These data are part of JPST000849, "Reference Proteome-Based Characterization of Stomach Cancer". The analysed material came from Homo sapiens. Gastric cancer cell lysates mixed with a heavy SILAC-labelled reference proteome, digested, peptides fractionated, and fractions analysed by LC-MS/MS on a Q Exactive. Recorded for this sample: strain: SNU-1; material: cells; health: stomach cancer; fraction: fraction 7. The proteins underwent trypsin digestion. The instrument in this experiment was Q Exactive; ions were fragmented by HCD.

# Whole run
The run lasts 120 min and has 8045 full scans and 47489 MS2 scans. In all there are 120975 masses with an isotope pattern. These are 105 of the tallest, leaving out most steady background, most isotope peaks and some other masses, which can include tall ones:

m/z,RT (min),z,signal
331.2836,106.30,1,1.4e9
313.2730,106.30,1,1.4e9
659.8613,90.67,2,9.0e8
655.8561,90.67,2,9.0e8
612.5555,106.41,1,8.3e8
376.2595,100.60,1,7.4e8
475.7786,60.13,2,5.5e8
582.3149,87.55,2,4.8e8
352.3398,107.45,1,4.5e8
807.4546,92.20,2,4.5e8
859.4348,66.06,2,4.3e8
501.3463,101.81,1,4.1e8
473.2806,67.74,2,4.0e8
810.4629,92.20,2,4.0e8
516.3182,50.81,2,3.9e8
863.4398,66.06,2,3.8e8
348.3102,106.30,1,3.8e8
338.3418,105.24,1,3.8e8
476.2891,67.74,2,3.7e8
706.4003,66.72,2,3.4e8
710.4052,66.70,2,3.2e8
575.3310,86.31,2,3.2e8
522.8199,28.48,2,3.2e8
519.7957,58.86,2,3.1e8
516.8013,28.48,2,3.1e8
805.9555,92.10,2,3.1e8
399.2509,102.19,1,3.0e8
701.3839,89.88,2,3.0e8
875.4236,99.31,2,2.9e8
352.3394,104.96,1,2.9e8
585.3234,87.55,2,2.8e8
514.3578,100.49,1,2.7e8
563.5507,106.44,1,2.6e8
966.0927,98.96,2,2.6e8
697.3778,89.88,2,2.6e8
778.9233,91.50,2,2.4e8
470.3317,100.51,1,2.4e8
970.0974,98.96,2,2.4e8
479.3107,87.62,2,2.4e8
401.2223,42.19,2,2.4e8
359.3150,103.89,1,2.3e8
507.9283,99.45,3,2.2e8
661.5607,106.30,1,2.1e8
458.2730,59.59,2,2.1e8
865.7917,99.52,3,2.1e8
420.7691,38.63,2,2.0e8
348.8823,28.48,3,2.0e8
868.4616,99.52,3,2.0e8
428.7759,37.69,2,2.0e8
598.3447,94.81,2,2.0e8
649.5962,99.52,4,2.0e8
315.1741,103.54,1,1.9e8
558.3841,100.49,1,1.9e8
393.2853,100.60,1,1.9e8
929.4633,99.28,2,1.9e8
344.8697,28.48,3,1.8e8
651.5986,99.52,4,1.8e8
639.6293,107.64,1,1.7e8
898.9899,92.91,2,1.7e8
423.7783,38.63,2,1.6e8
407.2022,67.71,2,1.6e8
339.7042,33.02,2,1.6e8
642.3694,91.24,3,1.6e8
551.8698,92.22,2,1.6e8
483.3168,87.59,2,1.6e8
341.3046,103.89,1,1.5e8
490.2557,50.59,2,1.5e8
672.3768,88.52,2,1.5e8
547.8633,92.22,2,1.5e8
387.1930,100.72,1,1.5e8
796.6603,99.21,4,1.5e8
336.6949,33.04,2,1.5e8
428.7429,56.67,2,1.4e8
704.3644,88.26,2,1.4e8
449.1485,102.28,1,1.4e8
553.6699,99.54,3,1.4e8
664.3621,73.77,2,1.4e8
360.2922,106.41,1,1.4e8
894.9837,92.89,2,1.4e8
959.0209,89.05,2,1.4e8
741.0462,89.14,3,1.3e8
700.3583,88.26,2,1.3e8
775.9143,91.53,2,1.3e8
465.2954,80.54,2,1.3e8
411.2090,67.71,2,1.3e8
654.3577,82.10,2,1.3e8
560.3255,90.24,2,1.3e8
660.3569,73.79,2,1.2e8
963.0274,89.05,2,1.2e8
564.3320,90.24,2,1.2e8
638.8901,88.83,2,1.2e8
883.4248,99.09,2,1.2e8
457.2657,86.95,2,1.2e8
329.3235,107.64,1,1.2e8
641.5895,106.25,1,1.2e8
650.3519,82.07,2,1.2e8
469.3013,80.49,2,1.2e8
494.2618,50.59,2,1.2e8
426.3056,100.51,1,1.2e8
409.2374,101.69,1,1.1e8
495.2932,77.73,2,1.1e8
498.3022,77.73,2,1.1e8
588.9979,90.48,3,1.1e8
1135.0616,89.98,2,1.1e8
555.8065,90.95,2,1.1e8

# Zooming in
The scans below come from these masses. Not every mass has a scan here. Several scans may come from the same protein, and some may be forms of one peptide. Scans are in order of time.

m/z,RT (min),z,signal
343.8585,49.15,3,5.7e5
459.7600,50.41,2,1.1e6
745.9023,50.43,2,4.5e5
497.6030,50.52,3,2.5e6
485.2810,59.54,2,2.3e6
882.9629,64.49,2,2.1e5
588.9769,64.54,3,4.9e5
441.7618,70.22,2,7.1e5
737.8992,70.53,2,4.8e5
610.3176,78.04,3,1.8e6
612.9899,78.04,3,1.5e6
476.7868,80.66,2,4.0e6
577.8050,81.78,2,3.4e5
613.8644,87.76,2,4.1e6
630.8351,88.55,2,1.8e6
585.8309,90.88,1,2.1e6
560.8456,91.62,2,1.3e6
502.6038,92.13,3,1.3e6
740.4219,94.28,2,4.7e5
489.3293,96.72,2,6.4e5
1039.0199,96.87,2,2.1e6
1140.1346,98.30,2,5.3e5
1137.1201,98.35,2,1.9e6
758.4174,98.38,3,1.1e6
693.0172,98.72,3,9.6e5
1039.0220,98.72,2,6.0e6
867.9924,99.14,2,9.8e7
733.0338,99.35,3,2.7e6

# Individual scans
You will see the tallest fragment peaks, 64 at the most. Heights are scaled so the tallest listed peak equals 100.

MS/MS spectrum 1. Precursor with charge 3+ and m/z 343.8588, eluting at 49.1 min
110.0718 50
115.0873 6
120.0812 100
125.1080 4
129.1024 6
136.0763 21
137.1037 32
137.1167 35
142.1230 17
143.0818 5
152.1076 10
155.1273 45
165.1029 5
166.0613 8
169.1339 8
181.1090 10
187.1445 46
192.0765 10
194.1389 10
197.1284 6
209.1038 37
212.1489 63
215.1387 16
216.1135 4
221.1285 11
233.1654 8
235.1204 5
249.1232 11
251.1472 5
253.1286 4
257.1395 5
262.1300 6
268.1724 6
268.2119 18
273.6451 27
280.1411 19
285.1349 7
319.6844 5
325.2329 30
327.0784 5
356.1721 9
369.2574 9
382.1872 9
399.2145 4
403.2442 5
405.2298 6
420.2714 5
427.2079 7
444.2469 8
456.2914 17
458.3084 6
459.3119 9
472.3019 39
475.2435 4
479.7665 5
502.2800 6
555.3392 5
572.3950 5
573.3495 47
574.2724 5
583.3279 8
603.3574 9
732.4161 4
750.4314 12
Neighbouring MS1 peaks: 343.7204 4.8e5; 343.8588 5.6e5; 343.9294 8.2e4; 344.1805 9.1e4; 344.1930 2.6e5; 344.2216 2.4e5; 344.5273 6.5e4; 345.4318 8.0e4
Matched peaks:
| m/z | ion |
|---|---|
| 110.07 | imm(H) |
| 115.09 | a2 |
| 120.08 | imm(F) |
| 137.12 | y1-H2O |
| 143.08 | b2 |
| 155.13 | y1 |
| 262.13 | b3-H2O |
| 268.21 | y2 |
| 280.14 | b3 |
| 356.17 | int AHF |
| 369.26 | y3 |
| 399.21 | a4 |
| 427.21 | b4 |
| 444.25 | y7++ |
| 456.29 | y4 |
| 479.77 | y8++ |
| 574.27 | b5 |
| 603.36 | y5 |
| 732.42 | y6-H2O |
| 750.43 | y6 |
Top hit: AAHFFSTLK[Label:13C(6)15N(2)] (0.99)
From: Acylglycerol kinase, mitochondrial (AGK, Q53H12)

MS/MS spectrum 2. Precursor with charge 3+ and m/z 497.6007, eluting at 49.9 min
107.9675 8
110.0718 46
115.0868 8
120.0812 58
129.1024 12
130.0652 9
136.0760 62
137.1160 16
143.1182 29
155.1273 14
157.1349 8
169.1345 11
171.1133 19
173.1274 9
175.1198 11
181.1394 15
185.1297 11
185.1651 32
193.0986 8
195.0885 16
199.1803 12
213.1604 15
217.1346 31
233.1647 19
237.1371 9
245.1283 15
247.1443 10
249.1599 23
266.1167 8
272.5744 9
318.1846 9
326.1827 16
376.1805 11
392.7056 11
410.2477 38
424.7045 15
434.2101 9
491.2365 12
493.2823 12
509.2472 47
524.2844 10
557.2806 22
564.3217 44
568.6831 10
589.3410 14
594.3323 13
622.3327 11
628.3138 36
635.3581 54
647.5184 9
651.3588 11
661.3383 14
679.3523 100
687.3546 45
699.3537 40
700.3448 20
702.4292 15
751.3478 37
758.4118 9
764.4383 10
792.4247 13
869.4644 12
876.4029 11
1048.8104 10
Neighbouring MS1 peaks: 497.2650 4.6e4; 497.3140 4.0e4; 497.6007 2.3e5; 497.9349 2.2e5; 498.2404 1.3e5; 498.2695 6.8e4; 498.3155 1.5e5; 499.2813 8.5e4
Matched peaks:
| m/z | ion |
|---|---|
| 110.07 | imm(H) |
| 181.14 | y1 |
| 195.09 | b2 |
| 410.25 | y4 |
| 434.21 | b5-H2O |
| 491.24 | b6-H2O |
| 493.28 | y5-CH4SO |
| 509.25 | b6 |
| 557.28 | y5 |
| 564.32 | y6-CH4SO |
| 594.33 | a7 |
| 622.33 | b7 |
| 628.31 | y6 |
| 635.36 | y7-CH4SO |
| 651.36 | a8 |
| 661.34 | b8-H2O |
| 679.35 | b8 |
| 699.35 | y7 |
| 764.44 | a9 |
| 792.42 | b9 |
| 869.46 | y9 |
Top hit: HGGSLGLGLAAM[Oxidation]GTAR[Label:13C(6)] (0.99)
From: 26S proteasome non-ATPase regulatory subunit 1 (PSMD1, Q99460)

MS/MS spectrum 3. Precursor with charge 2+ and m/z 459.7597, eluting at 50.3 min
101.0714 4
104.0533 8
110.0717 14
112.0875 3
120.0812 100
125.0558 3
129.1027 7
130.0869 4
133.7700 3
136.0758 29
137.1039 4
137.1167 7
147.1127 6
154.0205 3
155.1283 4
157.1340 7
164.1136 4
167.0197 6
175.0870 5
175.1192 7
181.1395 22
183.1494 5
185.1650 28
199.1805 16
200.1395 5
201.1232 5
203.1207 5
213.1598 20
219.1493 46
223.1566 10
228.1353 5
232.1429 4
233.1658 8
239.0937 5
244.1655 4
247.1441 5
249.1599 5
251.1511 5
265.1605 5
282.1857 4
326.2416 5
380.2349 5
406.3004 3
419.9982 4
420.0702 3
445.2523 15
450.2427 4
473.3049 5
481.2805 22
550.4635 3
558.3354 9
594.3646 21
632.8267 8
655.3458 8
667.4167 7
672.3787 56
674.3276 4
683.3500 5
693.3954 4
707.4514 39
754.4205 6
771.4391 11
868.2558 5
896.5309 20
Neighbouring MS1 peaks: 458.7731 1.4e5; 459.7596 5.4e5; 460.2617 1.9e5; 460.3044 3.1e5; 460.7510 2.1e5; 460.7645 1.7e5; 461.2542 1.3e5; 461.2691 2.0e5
Matched peaks:
| m/z | ion |
|---|---|
| 120.08 | imm(F) |
| 136.08 | imm(Y) |
| 164.11 | y1-NH3 |
| 181.14 | y1 |
| 200.14 | int NL-CO |
| 219.15 | a2 |
| 228.14 | int NL |
| 247.14 | b2 |
| 265.16 | y2-NH3 |
| 282.19 | y2 |
| 445.25 | y3 |
| 558.34 | y4 |
| 655.35 | y5-NH3 |
| 672.38 | y5 |
| 754.42 | y6-NH3 |
| 771.44 | y6 |
Top hit: FVNLYTR[Label:13C(6)] (0.99)
From: Activating signal cointegrator 1 (TRIP4, Q15650)

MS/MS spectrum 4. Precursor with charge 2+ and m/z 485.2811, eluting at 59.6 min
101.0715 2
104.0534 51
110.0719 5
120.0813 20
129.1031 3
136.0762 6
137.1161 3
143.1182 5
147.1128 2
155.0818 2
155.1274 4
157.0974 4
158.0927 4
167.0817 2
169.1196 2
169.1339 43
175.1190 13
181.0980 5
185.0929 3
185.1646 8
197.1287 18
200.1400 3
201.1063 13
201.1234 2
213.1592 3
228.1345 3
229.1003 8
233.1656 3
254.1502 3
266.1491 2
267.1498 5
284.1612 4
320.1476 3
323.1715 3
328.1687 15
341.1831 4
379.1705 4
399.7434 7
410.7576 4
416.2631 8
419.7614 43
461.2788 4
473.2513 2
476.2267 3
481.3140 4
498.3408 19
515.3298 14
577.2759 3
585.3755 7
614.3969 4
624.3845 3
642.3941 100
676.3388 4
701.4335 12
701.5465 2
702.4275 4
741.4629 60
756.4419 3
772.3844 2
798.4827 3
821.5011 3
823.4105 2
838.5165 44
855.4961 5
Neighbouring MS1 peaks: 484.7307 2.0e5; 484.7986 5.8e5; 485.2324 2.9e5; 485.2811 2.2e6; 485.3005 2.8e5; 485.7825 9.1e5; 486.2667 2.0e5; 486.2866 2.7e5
Matched peaks:
| m/z | ion |
|---|---|
| 104.05 | imm(M) |
| 129.10 | int VG-CO |
| 157.10 | int VG |
| 158.09 | y1-NH3 |
| 167.08 | int SP-H2O |
| 169.13 | int PV-CO |
| 175.12 | y1 |
| 185.09 | int SP |
| 197.13 | int PV |
| 201.11 | a2 |
| 229.10 | b2 |
| 254.15 | int PVG |
| 328.17 | b3 |
| 341.18 | int PVGS |
| 410.76 | y8-H2O++ |
| 419.76 | y8++ |
| 481.31 | y4-NH3 |
| 498.34 | y4 |
| 585.38 | y5 |
| 624.38 | y6-H2O |
| 642.39 | y6 |
| 741.46 | y7 |
| 838.52 | y8 |
Top hit: MPVGSPLLR (0.99)
From: Large ribosomal subunit protein mL66 (MRPS18A, Q9NVS2)

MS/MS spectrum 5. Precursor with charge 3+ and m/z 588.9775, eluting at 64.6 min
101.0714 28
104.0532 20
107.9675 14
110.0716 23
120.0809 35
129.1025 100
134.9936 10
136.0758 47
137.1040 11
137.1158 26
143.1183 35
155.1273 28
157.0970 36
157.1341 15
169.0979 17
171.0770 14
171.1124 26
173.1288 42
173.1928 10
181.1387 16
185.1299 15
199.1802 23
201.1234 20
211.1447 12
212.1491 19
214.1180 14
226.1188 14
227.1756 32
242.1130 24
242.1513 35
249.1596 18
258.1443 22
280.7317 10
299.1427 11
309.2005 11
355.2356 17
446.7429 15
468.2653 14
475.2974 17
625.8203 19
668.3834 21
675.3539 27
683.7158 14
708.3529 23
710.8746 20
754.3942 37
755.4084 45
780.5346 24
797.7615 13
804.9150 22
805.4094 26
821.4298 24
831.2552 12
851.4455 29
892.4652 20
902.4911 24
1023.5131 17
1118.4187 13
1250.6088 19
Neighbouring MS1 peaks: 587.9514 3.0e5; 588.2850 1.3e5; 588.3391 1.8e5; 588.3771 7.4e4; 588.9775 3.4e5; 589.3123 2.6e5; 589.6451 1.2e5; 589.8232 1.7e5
Matched peaks:
| m/z | ion |
|---|---|
| 101.07 | imm(Q) |
| 104.05 | imm(M) |
| 110.07 | imm(H) |
| 129.10 | a2 |
| 137.12 | y1-H2O |
| 155.13 | y1 |
| 157.10 | b2 |
| 212.15 | y2 |
| 226.12 | y4-NH3++ |
| 258.14 | b3 |
| 446.74 | y8++ |
| 468.27 | y4 |
| 625.82 | y11++ |
| 668.38 | y6 |
| 675.35 | y12++ |
| 710.87 | y13++ |
| 754.39 | y14++ |
| 755.41 | y7 |
| 804.92 | y15++ |
| 805.41 | y15++ isotope |
| 892.47 | y8 |
| 1023.51 | y9 |
Top hit: GVTSAVNIMHSSLQQGK[Label:13C(6)15N(2)] (0.99)
From: Conserved oligomeric Golgi complex subunit 4 (COG4, Q9H9E3)

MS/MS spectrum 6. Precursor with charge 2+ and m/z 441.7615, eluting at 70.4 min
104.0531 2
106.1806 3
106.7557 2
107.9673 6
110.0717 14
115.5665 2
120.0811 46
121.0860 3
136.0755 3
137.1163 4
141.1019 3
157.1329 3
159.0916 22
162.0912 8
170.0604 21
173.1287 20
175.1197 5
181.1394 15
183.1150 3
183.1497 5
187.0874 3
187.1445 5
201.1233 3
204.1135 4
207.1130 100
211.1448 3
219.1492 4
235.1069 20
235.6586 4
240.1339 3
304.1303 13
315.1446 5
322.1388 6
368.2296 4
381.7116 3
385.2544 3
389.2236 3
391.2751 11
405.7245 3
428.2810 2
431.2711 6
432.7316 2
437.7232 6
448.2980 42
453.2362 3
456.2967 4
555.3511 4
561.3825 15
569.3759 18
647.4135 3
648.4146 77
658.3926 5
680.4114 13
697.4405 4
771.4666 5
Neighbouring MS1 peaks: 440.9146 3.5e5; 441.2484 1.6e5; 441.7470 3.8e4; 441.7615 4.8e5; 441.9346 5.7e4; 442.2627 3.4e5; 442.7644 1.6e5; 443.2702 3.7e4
Matched peaks:
| m/z | ion |
|---|---|
| 120.08 | imm(F) |
| 121.09 | imm(F) isotope |
| 173.13 | int SL-CO |
| 181.14 | y1 |
| 183.12 | int SL-H2O |
| 183.15 | int PL-CO |
| 201.12 | int SL |
| 207.11 | a2 |
| 211.14 | int PL |
| 235.11 | b2 |
| 304.13 | b3-H2O |
| 322.14 | b3 |
| 391.28 | y3 |
| 431.27 | y4-NH3 |
| 448.30 | y4 |
| 561.38 | y5 |
| 648.41 | y6 |
Top hit: SFSLGPLR[Label:13C(6)] (0.99)
From: Interferon-induced protein with tetratricopeptide repeats 5 (IFIT5, Q13325)

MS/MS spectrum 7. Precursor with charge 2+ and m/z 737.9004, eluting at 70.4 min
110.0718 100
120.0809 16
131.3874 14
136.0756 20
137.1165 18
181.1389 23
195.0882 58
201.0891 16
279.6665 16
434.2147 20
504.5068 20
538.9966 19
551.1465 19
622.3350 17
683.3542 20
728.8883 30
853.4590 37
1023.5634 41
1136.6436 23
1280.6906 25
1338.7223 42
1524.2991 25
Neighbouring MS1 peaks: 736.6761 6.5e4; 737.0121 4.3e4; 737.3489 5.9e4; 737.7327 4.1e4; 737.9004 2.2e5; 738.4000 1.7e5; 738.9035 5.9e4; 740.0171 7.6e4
Compared with scan 2, the neutral mass is about 15.99 Da lighter. Recurring here: scan 2's b2, b7 and y1. Shifted by that mass: scan 2's y7 to 683.35, y9 to 853.46.
Matched peaks:
| m/z | ion |
|---|---|
| 110.07 | imm(H) |
| 181.14 | y1 |
| 195.09 | b2 |
| 434.21 | b5-H2O |
| 622.34 | b7 |
| 683.35 | y7 |
| 728.89 | parent-H2O++ |
| 853.46 | y9 |
| 1023.56 | y11 |
| 1136.64 | y12 |
| 1280.69 | y14 |
Top hit: HGGSLGLGLAAMGTAR[Label:13C(6)] (0.90)
From: 26S proteasome non-ATPase regulatory subunit 1 (PSMD1, Q99460)

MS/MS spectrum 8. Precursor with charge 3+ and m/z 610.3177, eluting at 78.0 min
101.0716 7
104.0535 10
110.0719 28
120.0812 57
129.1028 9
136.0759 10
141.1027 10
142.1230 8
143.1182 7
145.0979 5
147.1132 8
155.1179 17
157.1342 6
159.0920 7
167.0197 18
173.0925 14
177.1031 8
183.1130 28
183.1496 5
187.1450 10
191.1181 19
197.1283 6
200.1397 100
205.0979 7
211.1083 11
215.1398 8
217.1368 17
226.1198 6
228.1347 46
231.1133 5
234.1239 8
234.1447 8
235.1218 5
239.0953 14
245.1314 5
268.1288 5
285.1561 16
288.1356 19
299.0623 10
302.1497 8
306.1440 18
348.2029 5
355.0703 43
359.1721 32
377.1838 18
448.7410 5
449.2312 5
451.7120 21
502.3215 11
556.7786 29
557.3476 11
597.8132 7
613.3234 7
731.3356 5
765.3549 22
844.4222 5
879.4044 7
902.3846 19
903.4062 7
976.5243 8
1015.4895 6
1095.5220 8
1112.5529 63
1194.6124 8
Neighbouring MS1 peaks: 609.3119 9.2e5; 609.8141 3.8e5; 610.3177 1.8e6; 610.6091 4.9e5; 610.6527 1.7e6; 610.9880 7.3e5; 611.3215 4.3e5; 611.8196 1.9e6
Matched peaks:
| m/z | ion |
|---|---|
| 101.07 | imm(Q) |
| 104.05 | imm(M) |
| 110.07 | imm(H) |
| 120.08 | imm(F) |
| 129.10 | y1-H2O |
| 147.11 | y1 |
| 173.09 | y3-NH3++ |
| 177.10 | int GF-CO |
| 200.14 | a2 |
| 205.10 | int GF |
| 211.11 | b2-NH3 |
| 228.13 | b2 |
| 234.14 | y2 |
| 268.13 | b3-NH3 |
| 285.16 | b3 |
| 288.14 | int GFT-H2O |
| 306.14 | int GFT |
| 348.20 | int PLH |
| 377.18 | int GFTA |
| 449.23 | y4 |
| 451.71 | y8++ |
| 556.78 | y10++ |
| 613.32 | y11++ |
| 765.35 | y7 |
| 1015.49 | y9 |
| 1095.52 | y10-NH3 |
| 1112.55 | y10 |
Top hit: NLGFTAIPLHGQMSQSK (0.99)
From: Probable ATP-dependent RNA helicase DDX47 (DDX47, Q9H0S4)

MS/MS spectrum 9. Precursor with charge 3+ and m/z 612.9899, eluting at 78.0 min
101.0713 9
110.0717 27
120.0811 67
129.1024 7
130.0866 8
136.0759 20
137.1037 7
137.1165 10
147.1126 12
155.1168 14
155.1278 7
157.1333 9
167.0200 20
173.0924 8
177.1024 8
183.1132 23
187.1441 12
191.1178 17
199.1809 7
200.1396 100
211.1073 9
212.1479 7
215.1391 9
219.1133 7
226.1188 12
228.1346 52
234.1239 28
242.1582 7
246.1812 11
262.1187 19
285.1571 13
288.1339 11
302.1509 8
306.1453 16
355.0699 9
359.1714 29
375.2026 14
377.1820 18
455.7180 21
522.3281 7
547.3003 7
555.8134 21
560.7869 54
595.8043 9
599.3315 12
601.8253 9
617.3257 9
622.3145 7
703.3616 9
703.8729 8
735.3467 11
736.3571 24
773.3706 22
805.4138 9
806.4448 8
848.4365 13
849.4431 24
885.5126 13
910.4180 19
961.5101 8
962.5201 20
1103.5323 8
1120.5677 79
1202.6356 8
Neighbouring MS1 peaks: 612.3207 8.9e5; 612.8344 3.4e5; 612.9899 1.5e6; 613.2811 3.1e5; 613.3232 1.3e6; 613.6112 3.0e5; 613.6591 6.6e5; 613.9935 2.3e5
Against scan 8, this peptide measures about 8.02 Da heavier. Shared peaks include scan 8's b2 and b3. Moved by the same mass, divided by the ion's charge: scan 8's y1 to 155.13, y2 to 242.16, y7 to 773.37, y8++ to 455.72, y10 to 1120.57.
Matched peaks:
| m/z | ion |
|---|---|
| 101.07 | imm(Q) |
| 110.07 | imm(H) |
| 120.08 | imm(F) |
| 137.12 | y1-H2O |
| 155.13 | y1 |
| 173.09 | int TA |
| 177.10 | y3-NH3++ |
| 200.14 | a2 |
| 211.11 | b2-NH3 |
| 228.13 | b2 |
| 242.16 | y2 |
| 285.16 | b3 |
| 288.13 | int GFT-H2O |
| 306.15 | int GFT |
| 377.18 | int GFTA |
| 455.72 | y8++ |
| 560.79 | y10++ |
| 617.33 | y11++ |
| 703.36 | y13++ |
| 773.37 | y7 |
| 805.41 | y15++ |
| 910.42 | y8 |
| 1103.53 | y10-NH3 |
| 1120.57 | y10 |
Top hit: NLGFTAIPLHGQMSQSK[Label:13C(6)15N(2)] (0.99)
From: Probable ATP-dependent RNA helicase DDX47 (DDX47, Q9H0S4)

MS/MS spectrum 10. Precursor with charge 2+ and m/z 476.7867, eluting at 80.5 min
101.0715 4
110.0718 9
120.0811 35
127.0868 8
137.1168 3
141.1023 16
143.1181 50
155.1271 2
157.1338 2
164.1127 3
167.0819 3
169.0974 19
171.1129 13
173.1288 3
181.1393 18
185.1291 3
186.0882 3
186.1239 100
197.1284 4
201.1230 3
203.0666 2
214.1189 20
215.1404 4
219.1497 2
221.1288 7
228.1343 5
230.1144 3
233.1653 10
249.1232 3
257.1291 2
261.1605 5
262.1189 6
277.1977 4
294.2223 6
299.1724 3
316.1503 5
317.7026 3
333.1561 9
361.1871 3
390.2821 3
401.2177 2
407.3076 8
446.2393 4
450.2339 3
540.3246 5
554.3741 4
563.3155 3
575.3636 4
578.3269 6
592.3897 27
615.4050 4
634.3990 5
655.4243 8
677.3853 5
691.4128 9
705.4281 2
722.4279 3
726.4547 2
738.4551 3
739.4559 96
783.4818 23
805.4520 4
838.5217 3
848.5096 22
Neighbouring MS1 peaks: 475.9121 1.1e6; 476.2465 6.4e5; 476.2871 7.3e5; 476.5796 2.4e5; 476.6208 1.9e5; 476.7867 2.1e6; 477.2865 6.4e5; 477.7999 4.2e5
Matched peaks:
| m/z | ion |
|---|---|
| 120.08 | imm(F) |
| 157.13 | int AL-CO |
| 164.11 | y1-NH3 |
| 181.14 | y1 |
| 185.13 | int AL |
| 186.09 | int NA |
| 186.12 | a2 |
| 214.12 | b2 |
| 262.12 | int FN |
| 277.20 | y2-NH3 |
| 294.22 | y2 |
| 299.17 | int NAL |
| 333.16 | int FNA |
| 361.19 | b3 |
| 390.28 | y3-NH3 |
| 407.31 | y3 |
| 446.24 | int FNAL |
| 575.36 | y5-NH3 |
| 592.39 | y5 |
| 722.43 | y6-NH3 |
| 739.46 | y6 |
| 838.52 | y7 |
Top hit: NVFNALIR[Label:13C(6)] (0.99)
From: Mitochondrial 2-oxoglutarate/malate carrier protein (SLC25A11, Q02978)

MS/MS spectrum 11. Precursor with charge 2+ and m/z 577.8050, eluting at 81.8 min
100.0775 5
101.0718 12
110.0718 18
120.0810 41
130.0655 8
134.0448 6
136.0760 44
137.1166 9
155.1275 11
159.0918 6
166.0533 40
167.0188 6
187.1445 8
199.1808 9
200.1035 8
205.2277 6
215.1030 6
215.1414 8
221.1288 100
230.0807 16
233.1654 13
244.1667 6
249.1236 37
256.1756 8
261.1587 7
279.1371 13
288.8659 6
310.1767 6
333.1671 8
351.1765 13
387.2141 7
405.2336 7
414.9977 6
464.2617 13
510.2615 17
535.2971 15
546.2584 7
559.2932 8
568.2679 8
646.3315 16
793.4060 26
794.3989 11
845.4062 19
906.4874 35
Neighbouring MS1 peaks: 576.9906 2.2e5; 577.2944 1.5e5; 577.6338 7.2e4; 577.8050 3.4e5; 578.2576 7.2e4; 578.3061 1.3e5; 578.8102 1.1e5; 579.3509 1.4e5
Matched peaks:
| m/z | ion |
|---|---|
| 120.08 | imm(F) |
| 137.12 | y1-H2O |
| 155.13 | y1 |
| 221.13 | a2 |
| 233.17 | int FL-CO |
| 249.12 | b2 |
| 256.18 | y2 |
| 261.16 | int FL |
| 387.21 | y3 |
| 559.29 | y5 |
| 646.33 | y6 |
| 793.41 | y7 |
| 906.49 | y8 |
Top hit: TFLFSATMTK[Label:13C(6)15N(2)] (0.99)
From: Probable ATP-dependent RNA helicase DDX47 (DDX47, Q9H0S4)

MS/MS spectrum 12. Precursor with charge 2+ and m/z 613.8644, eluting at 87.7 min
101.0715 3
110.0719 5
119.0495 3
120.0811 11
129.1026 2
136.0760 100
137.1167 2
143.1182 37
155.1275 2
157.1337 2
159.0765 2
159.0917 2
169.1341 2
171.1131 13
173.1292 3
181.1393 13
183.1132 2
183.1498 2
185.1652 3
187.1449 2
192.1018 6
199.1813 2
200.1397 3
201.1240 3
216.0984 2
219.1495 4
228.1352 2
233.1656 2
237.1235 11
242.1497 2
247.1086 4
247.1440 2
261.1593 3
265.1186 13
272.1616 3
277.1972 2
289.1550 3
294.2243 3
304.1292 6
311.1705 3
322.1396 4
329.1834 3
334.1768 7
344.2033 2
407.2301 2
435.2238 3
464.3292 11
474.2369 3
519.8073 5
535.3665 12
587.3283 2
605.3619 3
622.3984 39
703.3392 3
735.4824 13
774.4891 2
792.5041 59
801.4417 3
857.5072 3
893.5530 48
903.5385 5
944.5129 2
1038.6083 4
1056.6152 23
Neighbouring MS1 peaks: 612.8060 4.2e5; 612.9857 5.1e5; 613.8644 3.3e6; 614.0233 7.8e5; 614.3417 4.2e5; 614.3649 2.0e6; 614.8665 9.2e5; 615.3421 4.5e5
Matched peaks:
| m/z | ion |
|---|---|
| 136.08 | imm(Y) |
| 143.12 | a2 |
| 159.08 | int TG |
| 171.11 | b2 |
| 173.13 | int LS-CO |
| 181.14 | y1 |
| 183.11 | int LS-H2O |
| 201.12 | int LS |
| 216.10 | int SAG |
| 237.12 | int YT-CO |
| 242.15 | int AGL |
| 247.11 | int YT-H2O |
| 265.12 | int YT |
| 272.16 | int TGL |
| 277.20 | y2-NH3 |
| 294.22 | y2 |
| 304.13 | int YTG-H2O |
| 322.14 | int YTG |
| 329.18 | int GLSA |
| 334.18 | b3 |
| 407.23 | a4 |
| 435.22 | b4 |
| 464.33 | y4 |
| 474.24 | b5-H2O |
| 519.81 | y10-H2O++ |
| 535.37 | y5 |
| 622.40 | y6 |
| 735.48 | y7 |
| 774.49 | y8-H2O |
| 792.50 | y8 |
| 893.55 | y9 |
| 1038.61 | y10-H2O |
| 1056.62 | y10 |
Top hit: GIYTGLSAGLLR[Label:13C(6)] (0.99)
From: Mitochondrial 2-oxoglutarate/malate carrier protein (SLC25A11, Q02978)

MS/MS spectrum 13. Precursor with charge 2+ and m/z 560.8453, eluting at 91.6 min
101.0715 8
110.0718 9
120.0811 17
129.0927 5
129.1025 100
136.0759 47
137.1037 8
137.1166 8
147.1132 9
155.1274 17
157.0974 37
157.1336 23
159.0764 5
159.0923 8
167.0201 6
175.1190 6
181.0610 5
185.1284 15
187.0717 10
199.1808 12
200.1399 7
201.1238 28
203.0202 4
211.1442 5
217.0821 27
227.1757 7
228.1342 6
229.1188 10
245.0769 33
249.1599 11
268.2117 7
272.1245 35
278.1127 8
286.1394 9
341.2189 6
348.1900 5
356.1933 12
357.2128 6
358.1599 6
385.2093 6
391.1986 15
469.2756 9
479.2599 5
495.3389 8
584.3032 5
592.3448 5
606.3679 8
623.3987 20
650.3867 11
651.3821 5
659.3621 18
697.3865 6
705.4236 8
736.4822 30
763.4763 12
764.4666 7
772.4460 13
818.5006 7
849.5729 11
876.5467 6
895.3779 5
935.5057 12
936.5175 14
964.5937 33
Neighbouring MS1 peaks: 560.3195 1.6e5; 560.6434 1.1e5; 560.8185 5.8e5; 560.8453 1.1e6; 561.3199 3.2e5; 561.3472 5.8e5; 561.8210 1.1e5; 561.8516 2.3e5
Matched peaks:
| m/z | ion |
|---|---|
| 101.07 | imm(Q) |
| 129.10 | a2 |
| 137.12 | y1-H2O |
| 155.13 | y1 |
| 157.10 | b2 |
| 268.21 | y2 |
| 272.12 | b3 |
| 341.22 | int NLI |
| 356.19 | int LQN |
| 357.21 | a4 |
| 385.21 | b4 |
| 469.28 | int LLQN |
| 495.34 | y4 |
| 606.37 | y5-NH3 |
| 623.40 | y5 |
| 736.48 | y6 |
| 849.57 | y7 |
| 964.59 | y8 |
Top hit: GVDLLQNLIK[Label:13C(6)15N(2)] (0.99)
From: Arf-GAP with SH3 domain, ANK repeat and PH domain-containing protein 1 (ASAP1, Q9ULH1) (or a close relative)

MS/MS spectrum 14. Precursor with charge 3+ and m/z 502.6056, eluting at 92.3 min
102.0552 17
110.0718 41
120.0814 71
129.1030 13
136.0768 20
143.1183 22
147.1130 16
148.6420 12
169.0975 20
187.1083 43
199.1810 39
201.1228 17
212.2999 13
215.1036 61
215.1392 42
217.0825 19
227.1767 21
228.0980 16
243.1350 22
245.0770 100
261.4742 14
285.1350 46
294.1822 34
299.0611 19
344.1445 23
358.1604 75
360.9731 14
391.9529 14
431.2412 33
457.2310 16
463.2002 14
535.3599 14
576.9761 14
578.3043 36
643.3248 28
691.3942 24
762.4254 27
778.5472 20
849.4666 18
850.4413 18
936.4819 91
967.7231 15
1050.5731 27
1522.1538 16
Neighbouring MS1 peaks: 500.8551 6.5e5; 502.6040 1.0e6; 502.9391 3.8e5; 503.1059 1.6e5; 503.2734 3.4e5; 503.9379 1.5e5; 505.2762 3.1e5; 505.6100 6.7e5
Matched peaks:
| m/z | ion |
|---|---|
| 102.06 | imm(E) |
| 110.07 | imm(H) |
| 120.08 | imm(F) |
| 129.10 | y1-H2O |
| 147.11 | y1 |
| 187.11 | a2 |
| 199.18 | int LI-CO |
| 201.12 | int IS |
| 215.10 | b2 |
| 215.14 | int EL-CO |
| 217.08 | int DE-CO |
| 227.18 | int LI |
| 243.14 | int EL |
| 245.08 | int DE |
| 285.14 | int FH |
| 294.18 | y2 |
| 344.14 | b3 |
| 358.16 | int DEL |
| 431.24 | y3 |
| 457.23 | b4 |
| 578.30 | y4 |
| 691.39 | y5 |
| 762.43 | y6 |
| 849.47 | y7 |
Top hit: VDELISSAIFHFK (0.99)
From: Interferon-induced protein with tetratricopeptide repeats 5 (IFIT5, Q13325)

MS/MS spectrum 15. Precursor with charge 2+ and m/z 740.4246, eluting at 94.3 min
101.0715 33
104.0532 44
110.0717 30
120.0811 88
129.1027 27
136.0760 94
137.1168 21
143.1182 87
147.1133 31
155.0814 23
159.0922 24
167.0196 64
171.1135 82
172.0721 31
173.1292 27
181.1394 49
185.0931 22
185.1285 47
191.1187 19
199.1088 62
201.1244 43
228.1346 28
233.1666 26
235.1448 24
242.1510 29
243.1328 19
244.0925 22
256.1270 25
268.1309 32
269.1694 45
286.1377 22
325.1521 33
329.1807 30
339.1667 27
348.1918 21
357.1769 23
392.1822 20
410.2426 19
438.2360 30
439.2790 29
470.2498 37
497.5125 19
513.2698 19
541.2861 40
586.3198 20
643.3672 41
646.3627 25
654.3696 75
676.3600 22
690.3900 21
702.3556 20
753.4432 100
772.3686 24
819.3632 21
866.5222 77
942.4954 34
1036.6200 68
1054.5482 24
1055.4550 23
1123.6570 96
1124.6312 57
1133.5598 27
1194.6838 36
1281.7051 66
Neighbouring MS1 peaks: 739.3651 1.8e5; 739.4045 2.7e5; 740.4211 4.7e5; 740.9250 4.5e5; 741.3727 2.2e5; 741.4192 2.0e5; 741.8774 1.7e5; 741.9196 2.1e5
Matched peaks:
| m/z | ion |
|---|---|
| 104.05 | imm(M) |
| 171.11 | a2 |
| 181.14 | y1 |
| 199.11 | b2 |
| 256.13 | int PSA |
| 268.13 | b3-H2O |
| 286.14 | b3 |
| 329.18 | a4 |
| 339.17 | b4-H2O |
| 357.18 | b4 |
| 470.25 | y4 |
| 513.27 | int PSASGL |
| 541.29 | y5 |
| 654.37 | y6 |
| 753.44 | y7 |
| 866.52 | y8 |
| 1036.62 | y10 |
| 1123.66 | y11 |
| 1194.68 | y12 |
Top hit: TPSASGLLVLASAMR[Label:13C(6)] (0.90)
From: Dynein axonemal assembly factor 5 (DNAAF5, Q86Y56)

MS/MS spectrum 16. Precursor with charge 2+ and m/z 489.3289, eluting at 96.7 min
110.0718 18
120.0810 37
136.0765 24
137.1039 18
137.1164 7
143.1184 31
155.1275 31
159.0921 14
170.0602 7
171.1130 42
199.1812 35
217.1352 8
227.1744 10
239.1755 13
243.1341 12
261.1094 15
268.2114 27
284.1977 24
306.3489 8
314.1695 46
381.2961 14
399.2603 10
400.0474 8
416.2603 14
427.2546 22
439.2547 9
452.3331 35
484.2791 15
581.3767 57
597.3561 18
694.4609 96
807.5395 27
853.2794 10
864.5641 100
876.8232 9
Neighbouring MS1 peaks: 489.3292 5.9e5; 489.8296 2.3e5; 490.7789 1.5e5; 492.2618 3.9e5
Matched peaks:
| m/z | ion |
|---|---|
| 137.12 | y1-H2O |
| 143.12 | a2 |
| 155.13 | y1 |
| 171.11 | b2 |
| 199.18 | int LL-CO |
| 227.17 | int LL |
| 243.13 | int LE |
| 268.21 | y2 |
| 284.20 | b3 |
| 314.17 | int LEA |
| 381.30 | y3 |
| 427.25 | int LLEA |
| 452.33 | y4 |
| 581.38 | y5 |
| 597.36 | b6 |
| 694.46 | y6 |
| 807.54 | y7 |
| 864.56 | y8 |
Top hit: LGLLEALLK[Label:13C(6)15N(2)] (0.99)
From: THO complex subunit 2 (THOC2, Q8NI27)

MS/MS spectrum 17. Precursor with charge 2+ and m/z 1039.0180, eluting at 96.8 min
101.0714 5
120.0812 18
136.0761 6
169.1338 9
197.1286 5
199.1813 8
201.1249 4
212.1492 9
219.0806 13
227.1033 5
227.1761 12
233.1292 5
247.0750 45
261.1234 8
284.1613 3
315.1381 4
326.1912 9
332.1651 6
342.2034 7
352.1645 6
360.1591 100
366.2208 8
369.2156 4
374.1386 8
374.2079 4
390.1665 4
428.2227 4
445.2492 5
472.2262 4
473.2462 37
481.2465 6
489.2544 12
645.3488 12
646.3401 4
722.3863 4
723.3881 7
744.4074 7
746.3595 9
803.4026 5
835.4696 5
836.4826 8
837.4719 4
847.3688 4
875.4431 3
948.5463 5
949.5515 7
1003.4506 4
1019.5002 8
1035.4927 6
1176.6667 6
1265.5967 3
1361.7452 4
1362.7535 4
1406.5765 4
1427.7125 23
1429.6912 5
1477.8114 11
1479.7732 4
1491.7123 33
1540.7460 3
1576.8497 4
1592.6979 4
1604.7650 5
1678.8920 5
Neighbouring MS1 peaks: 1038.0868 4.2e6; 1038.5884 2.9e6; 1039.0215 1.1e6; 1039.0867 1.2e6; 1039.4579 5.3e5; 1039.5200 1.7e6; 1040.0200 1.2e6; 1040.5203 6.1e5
Matched peaks:
| m/z | ion |
|---|---|
| 136.08 | imm(Y) |
| 199.18 | int II-CO |
| 212.15 | y2 |
| 219.08 | a2 |
| 227.10 | int PE |
| 227.18 | int II |
| 247.08 | b2 |
| 326.19 | y3 |
| 332.17 | a3 |
| 360.16 | b3 |
| 374.14 | int PEM[Oxidation] |
| 445.25 | a4 |
| 472.23 | y4-NH3 |
| 473.25 | b4 |
| 489.25 | y4 |
| 645.35 | y6 |
| 744.41 | y7 |
| 746.36 | y14++ |
| 875.44 | y8 |
| 1019.50 | y10 |
| 1265.60 | y12 |
| 1427.71 | y14-CH4SO |
| 1491.71 | y14 |
| 1604.77 | y15 |
Top hit: DMIILPEM[Oxidation]VGSMVGVYNGK[Label:13C(6)15N(2)] (0.98)
From: Small ribosomal subunit protein uS19 (RPS15, P62841)

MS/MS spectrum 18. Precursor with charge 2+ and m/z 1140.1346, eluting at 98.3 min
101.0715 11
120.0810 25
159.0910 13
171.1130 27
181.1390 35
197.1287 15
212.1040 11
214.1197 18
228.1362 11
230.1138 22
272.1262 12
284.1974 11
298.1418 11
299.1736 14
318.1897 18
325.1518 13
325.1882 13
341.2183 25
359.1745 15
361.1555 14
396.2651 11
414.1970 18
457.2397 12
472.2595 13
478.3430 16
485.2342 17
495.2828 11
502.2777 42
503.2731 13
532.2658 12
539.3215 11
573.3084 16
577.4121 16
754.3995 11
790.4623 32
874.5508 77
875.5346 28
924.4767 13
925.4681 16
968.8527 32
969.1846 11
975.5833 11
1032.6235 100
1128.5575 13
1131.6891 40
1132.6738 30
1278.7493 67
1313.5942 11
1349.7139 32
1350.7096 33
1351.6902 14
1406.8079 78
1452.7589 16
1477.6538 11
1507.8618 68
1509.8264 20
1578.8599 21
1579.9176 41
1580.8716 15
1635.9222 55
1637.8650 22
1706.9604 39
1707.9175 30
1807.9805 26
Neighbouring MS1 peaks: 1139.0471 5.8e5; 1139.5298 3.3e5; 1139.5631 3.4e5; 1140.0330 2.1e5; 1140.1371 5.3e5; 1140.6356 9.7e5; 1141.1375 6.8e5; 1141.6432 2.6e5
Matched peaks:
| m/z | ion |
|---|---|
| 120.08 | imm(F) |
| 171.11 | b2 |
| 181.14 | y1 |
| 212.10 | int TAG-H2O |
| 230.11 | int TAG |
| 284.20 | b3 |
| 298.14 | int PAE |
| 341.22 | b4 |
| 361.16 | int GMTA |
| 472.26 | b5 |
| 478.34 | y4 |
| 573.31 | b6 |
| 577.41 | y5 |
| 754.40 | b9-H2O |
| 874.55 | y8 |
| 975.58 | y9 |
| 1032.62 | y10 |
| 1131.69 | y11 |
| 1278.75 | y12 |
| 1406.81 | y14 |
| 1507.86 | y15 |
| 1635.92 | y17 |
| 1706.96 | y18 |
| 1807.98 | y19 |
Top hit: AVIGMTAGATGAFVGTPAEVALIR[Label:13C(6)] (0.99)
From: Mitochondrial 2-oxoglutarate/malate carrier protein (SLC25A11, Q02978)

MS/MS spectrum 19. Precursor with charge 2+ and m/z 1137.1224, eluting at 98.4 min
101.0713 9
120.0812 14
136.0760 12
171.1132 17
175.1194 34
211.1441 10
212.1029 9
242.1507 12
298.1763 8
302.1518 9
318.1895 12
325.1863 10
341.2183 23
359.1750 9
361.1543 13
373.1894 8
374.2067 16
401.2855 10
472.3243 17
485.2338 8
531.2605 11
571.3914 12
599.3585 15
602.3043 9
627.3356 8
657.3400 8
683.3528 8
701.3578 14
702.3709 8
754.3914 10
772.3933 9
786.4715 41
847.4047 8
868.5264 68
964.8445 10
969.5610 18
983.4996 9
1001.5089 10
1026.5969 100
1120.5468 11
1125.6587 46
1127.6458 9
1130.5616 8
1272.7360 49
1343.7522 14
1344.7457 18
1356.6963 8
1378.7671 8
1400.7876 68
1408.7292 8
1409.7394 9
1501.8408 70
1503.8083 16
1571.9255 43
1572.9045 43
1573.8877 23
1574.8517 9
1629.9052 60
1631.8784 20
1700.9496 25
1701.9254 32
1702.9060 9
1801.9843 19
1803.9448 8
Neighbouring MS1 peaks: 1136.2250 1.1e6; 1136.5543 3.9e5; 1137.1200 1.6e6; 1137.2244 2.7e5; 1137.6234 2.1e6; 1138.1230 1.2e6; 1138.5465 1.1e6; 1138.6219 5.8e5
Compared with scan 18, the neutral mass is about 6.02 Da lighter. Recurring here: that scan's b2 and b4. Moved by the same mass: scan 18's y1 to 175.12, y4 to 472.32, y5 to 571.39, y8 to 868.53, y9 to 969.56.
Matched peaks:
| m/z | ion |
|---|---|
| 120.08 | imm(F) |
| 171.11 | b2 |
| 175.12 | y1 |
| 302.15 | int IGM |
| 341.22 | b4 |
| 361.15 | int GMTA |
| 401.29 | y3 |
| 472.32 | y4 |
| 571.39 | y5 |
| 683.35 | b8-H2O |
| 701.36 | b8 |
| 754.39 | b9-H2O |
| 772.39 | b9 |
| 868.53 | y8 |
| 969.56 | y9 |
| 983.50 | b12-H2O |
| 1001.51 | b12 |
| 1026.60 | y10 |
| 1125.66 | y11 |
| 1130.56 | b13-H2O |
| 1272.74 | y12 |
| 1343.75 | y13 |
| 1344.75 | y13 isotope |
| 1400.79 | y14 |
| 1501.84 | y15 |
| 1629.91 | y17 |
| 1700.95 | y18 |
| 1801.98 | y19 |
Top hit: AVIGMTAGATGAFVGTPAEVALIR (0.99)
From: Mitochondrial 2-oxoglutarate/malate carrier protein (SLC25A11, Q02978)

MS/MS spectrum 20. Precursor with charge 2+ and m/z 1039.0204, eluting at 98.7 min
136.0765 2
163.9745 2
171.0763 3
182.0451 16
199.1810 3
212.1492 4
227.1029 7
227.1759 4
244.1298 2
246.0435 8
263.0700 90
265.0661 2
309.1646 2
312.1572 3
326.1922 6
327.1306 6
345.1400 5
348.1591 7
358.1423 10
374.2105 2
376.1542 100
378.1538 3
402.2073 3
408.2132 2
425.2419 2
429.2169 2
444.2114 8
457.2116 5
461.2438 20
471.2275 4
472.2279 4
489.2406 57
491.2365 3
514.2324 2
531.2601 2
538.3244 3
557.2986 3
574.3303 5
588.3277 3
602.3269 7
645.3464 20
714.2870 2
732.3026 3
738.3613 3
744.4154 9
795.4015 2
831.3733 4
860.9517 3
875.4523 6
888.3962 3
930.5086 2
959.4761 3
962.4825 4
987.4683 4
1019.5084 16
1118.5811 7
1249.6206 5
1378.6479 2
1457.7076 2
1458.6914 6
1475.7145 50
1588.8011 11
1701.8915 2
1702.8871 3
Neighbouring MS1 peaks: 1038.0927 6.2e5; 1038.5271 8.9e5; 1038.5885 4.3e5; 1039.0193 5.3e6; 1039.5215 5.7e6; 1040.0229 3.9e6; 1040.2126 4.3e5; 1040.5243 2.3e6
Same precursor as scan 17, but 2 min later. A modification may sit on another residue here, which would move the fragments between the two sites. Recurring here: scan 17's y2, y3, y6, y7, y8 and y10.
Matched peaks:
| m/z | ion |
|---|---|
| 136.08 | imm(Y) |
| 199.18 | int II-CO |
| 212.15 | y2 |
| 227.10 | int PE |
| 227.18 | int II |
| 244.13 | int VGS |
| 263.07 | b2 |
| 309.16 | y3-NH3 |
| 312.16 | b3-CH4SO |
| 326.19 | y3 |
| 348.16 | a3 |
| 358.14 | b3-H2O |
| 374.21 | int M[Oxidation]II |
| 376.15 | b3 |
| 425.24 | b4-CH4SO |
| 457.21 | int PEMV |
| 461.24 | a4 |
| 471.23 | b4-H2O |
| 472.23 | y4-NH3 |
| 489.24 | b4 |
| 514.23 | int PEMVG |
| 538.32 | b5-CH4SO |
| 574.33 | a5 |
| 588.33 | y5 |
| 602.33 | b5 |
| 645.35 | y6 |
| 738.36 | y14++ |
| 744.42 | y7 |
| 875.45 | y8 |
| 962.48 | y9 |
| 1019.51 | y10 |
| 1118.58 | y11 |
| 1249.62 | y12 |
| 1378.65 | y13 |
| 1457.71 | y14-H2O |
| 1458.69 | y14-NH3 |
| 1475.71 | y14 |
| 1588.80 | b15 |
| 1701.89 | y16 |
| 1702.89 | y16 isotope |
Top hit: DM[Oxidation]IILPEMVGSMVGVYNGK[Label:13C(6)15N(2)] (0.99)
From: Small ribosomal subunit protein uS19 (RPS15, P62841)

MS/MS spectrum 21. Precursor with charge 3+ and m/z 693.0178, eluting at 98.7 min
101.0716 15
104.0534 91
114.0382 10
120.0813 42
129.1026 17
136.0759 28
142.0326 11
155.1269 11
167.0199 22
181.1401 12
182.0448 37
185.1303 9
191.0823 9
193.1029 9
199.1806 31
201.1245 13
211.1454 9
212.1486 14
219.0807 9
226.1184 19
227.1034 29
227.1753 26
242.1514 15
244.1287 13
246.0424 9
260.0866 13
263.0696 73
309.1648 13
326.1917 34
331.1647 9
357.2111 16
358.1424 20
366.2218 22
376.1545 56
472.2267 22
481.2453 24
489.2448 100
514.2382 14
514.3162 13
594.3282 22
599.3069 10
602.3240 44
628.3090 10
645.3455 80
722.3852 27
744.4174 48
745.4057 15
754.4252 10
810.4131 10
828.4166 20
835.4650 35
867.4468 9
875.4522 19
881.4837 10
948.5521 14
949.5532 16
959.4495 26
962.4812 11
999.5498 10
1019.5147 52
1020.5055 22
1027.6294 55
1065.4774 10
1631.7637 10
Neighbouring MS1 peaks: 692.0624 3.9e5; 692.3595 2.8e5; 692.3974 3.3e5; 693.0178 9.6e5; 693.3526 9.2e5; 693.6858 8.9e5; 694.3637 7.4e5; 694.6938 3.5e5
Same neutral mass as scan 20, in a different charge state and at about the same time. The peaks in common include that scan's b5, y2, y3, y6, y7, y8, y9 and y10.
Matched peaks:
| m/z | ion |
|---|---|
| 104.05 | imm(M) |
| 136.08 | imm(Y) |
| 155.13 | y1 |
| 199.18 | int II-CO |
| 211.15 | int LP |
| 212.15 | y2 |
| 219.08 | int SM |
| 226.12 | int VGS-H2O |
| 227.10 | int PE |
| 227.18 | int II |
| 244.13 | int VGS |
| 263.07 | b2 |
| 309.16 | y3-NH3 |
| 326.19 | y3 |
| 358.14 | b3-H2O |
| 376.15 | b3 |
| 472.23 | y4-NH3 |
| 489.24 | b4 |
| 602.32 | b5 |
| 645.35 | y6 |
| 744.42 | y7 |
| 810.41 | b7-H2O |
| 828.42 | b7 |
| 875.45 | y8 |
| 959.45 | b8 |
| 962.48 | y9 |
| 1019.51 | y10 |
Top hit: DM[Oxidation]IILPEMVGSMVGVYNGK[Label:13C(6)15N(2)] (0.90)
From: Small ribosomal subunit protein uS19 (RPS15, P62841)

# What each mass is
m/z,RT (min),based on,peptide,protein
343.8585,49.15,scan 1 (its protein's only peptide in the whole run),AAHFFSTLK[Label:13C(6)15N(2)],AGK (rests on one peptide)
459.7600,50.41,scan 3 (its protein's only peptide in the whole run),FVNLYTR[Label:13C(6)],TRIP4 (rests on one peptide)
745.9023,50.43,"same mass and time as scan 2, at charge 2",HGGSLGLGLAAM[Oxidation]GTAR[Label:13C(6)],PSMD1
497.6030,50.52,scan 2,HGGSLGLGLAAM[Oxidation]GTAR[Label:13C(6)],PSMD1
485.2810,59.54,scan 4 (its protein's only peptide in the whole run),MPVGSPLLR,MRPS18A (rests on one peptide)
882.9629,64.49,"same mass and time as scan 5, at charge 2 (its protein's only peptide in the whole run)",GVTSAVNIMHSSLQQGK[Label:13C(6)15N(2)],COG4 (rests on one peptide)
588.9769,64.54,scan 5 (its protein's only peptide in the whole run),GVTSAVNIMHSSLQQGK[Label:13C(6)15N(2)],COG4 (rests on one peptide)
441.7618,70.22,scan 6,SFSLGPLR[Label:13C(6)],IFIT5
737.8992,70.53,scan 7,HGGSLGLGLAAMGTAR[Label:13C(6)],PSMD1
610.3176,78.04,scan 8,NLGFTAIPLHGQMSQSK,DDX47
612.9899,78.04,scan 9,NLGFTAIPLHGQMSQSK[Label:13C(6)15N(2)],DDX47
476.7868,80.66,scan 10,NVFNALIR[Label:13C(6)],SLC25A11
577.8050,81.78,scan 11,TFLFSATMTK[Label:13C(6)15N(2)],DDX47
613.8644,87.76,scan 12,GIYTGLSAGLLR[Label:13C(6)],SLC25A11
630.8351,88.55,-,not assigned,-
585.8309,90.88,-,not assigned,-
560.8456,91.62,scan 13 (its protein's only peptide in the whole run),GVDLLQNLIK[Label:13C(6)15N(2)],ASAP1 (or a close relative) (rests on one peptide)
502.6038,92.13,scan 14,VDELISSAIFHFK,IFIT5
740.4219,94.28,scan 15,TPSASGLLVLASAMR[Label:13C(6)],DNAAF5
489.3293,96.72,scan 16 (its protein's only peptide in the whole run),LGLLEALLK[Label:13C(6)15N(2)],THOC2 (rests on one peptide)
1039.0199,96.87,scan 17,DMIILPEM[Oxidation]VGSMVGVYNGK[Label:13C(6)15N(2)],RPS15
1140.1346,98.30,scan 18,AVIGMTAGATGAFVGTPAEVALIR[Label:13C(6)],SLC25A11
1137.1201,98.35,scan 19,AVIGMTAGATGAFVGTPAEVALIR,SLC25A11
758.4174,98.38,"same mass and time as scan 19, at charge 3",AVIGMTAGATGAFVGTPAEVALIR,SLC25A11
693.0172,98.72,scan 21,DM[Oxidation]IILPEMVGSMVGVYNGK[Label:13C(6)15N(2)],RPS15
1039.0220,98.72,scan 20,DM[Oxidation]IILPEMVGSMVGVYNGK[Label:13C(6)15N(2)],RPS15
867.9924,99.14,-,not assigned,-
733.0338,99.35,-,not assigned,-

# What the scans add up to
- Scans 6 and 14: 2 peptides of Interferon-induced protein with tetratricopeptide repeats 5 (IFIT5, Q13325). These scans cover residues 198-205 and 316-328 of its 482 residues.
- Scans 8, 9 and 11: 2 peptides of Probable ATP-dependent RNA helicase DDX47 (DDX47, Q9H0S4). These scans cover residues 201-210 and 285-301 of its 455 residues.
- Scans 10, 12, 18 and 19: 3 peptides of Mitochondrial 2-oxoglutarate/malate carrier protein (SLC25A11, Q02978). These scans cover residues 79-90, 123-146 and 163-170 of its 314 residues.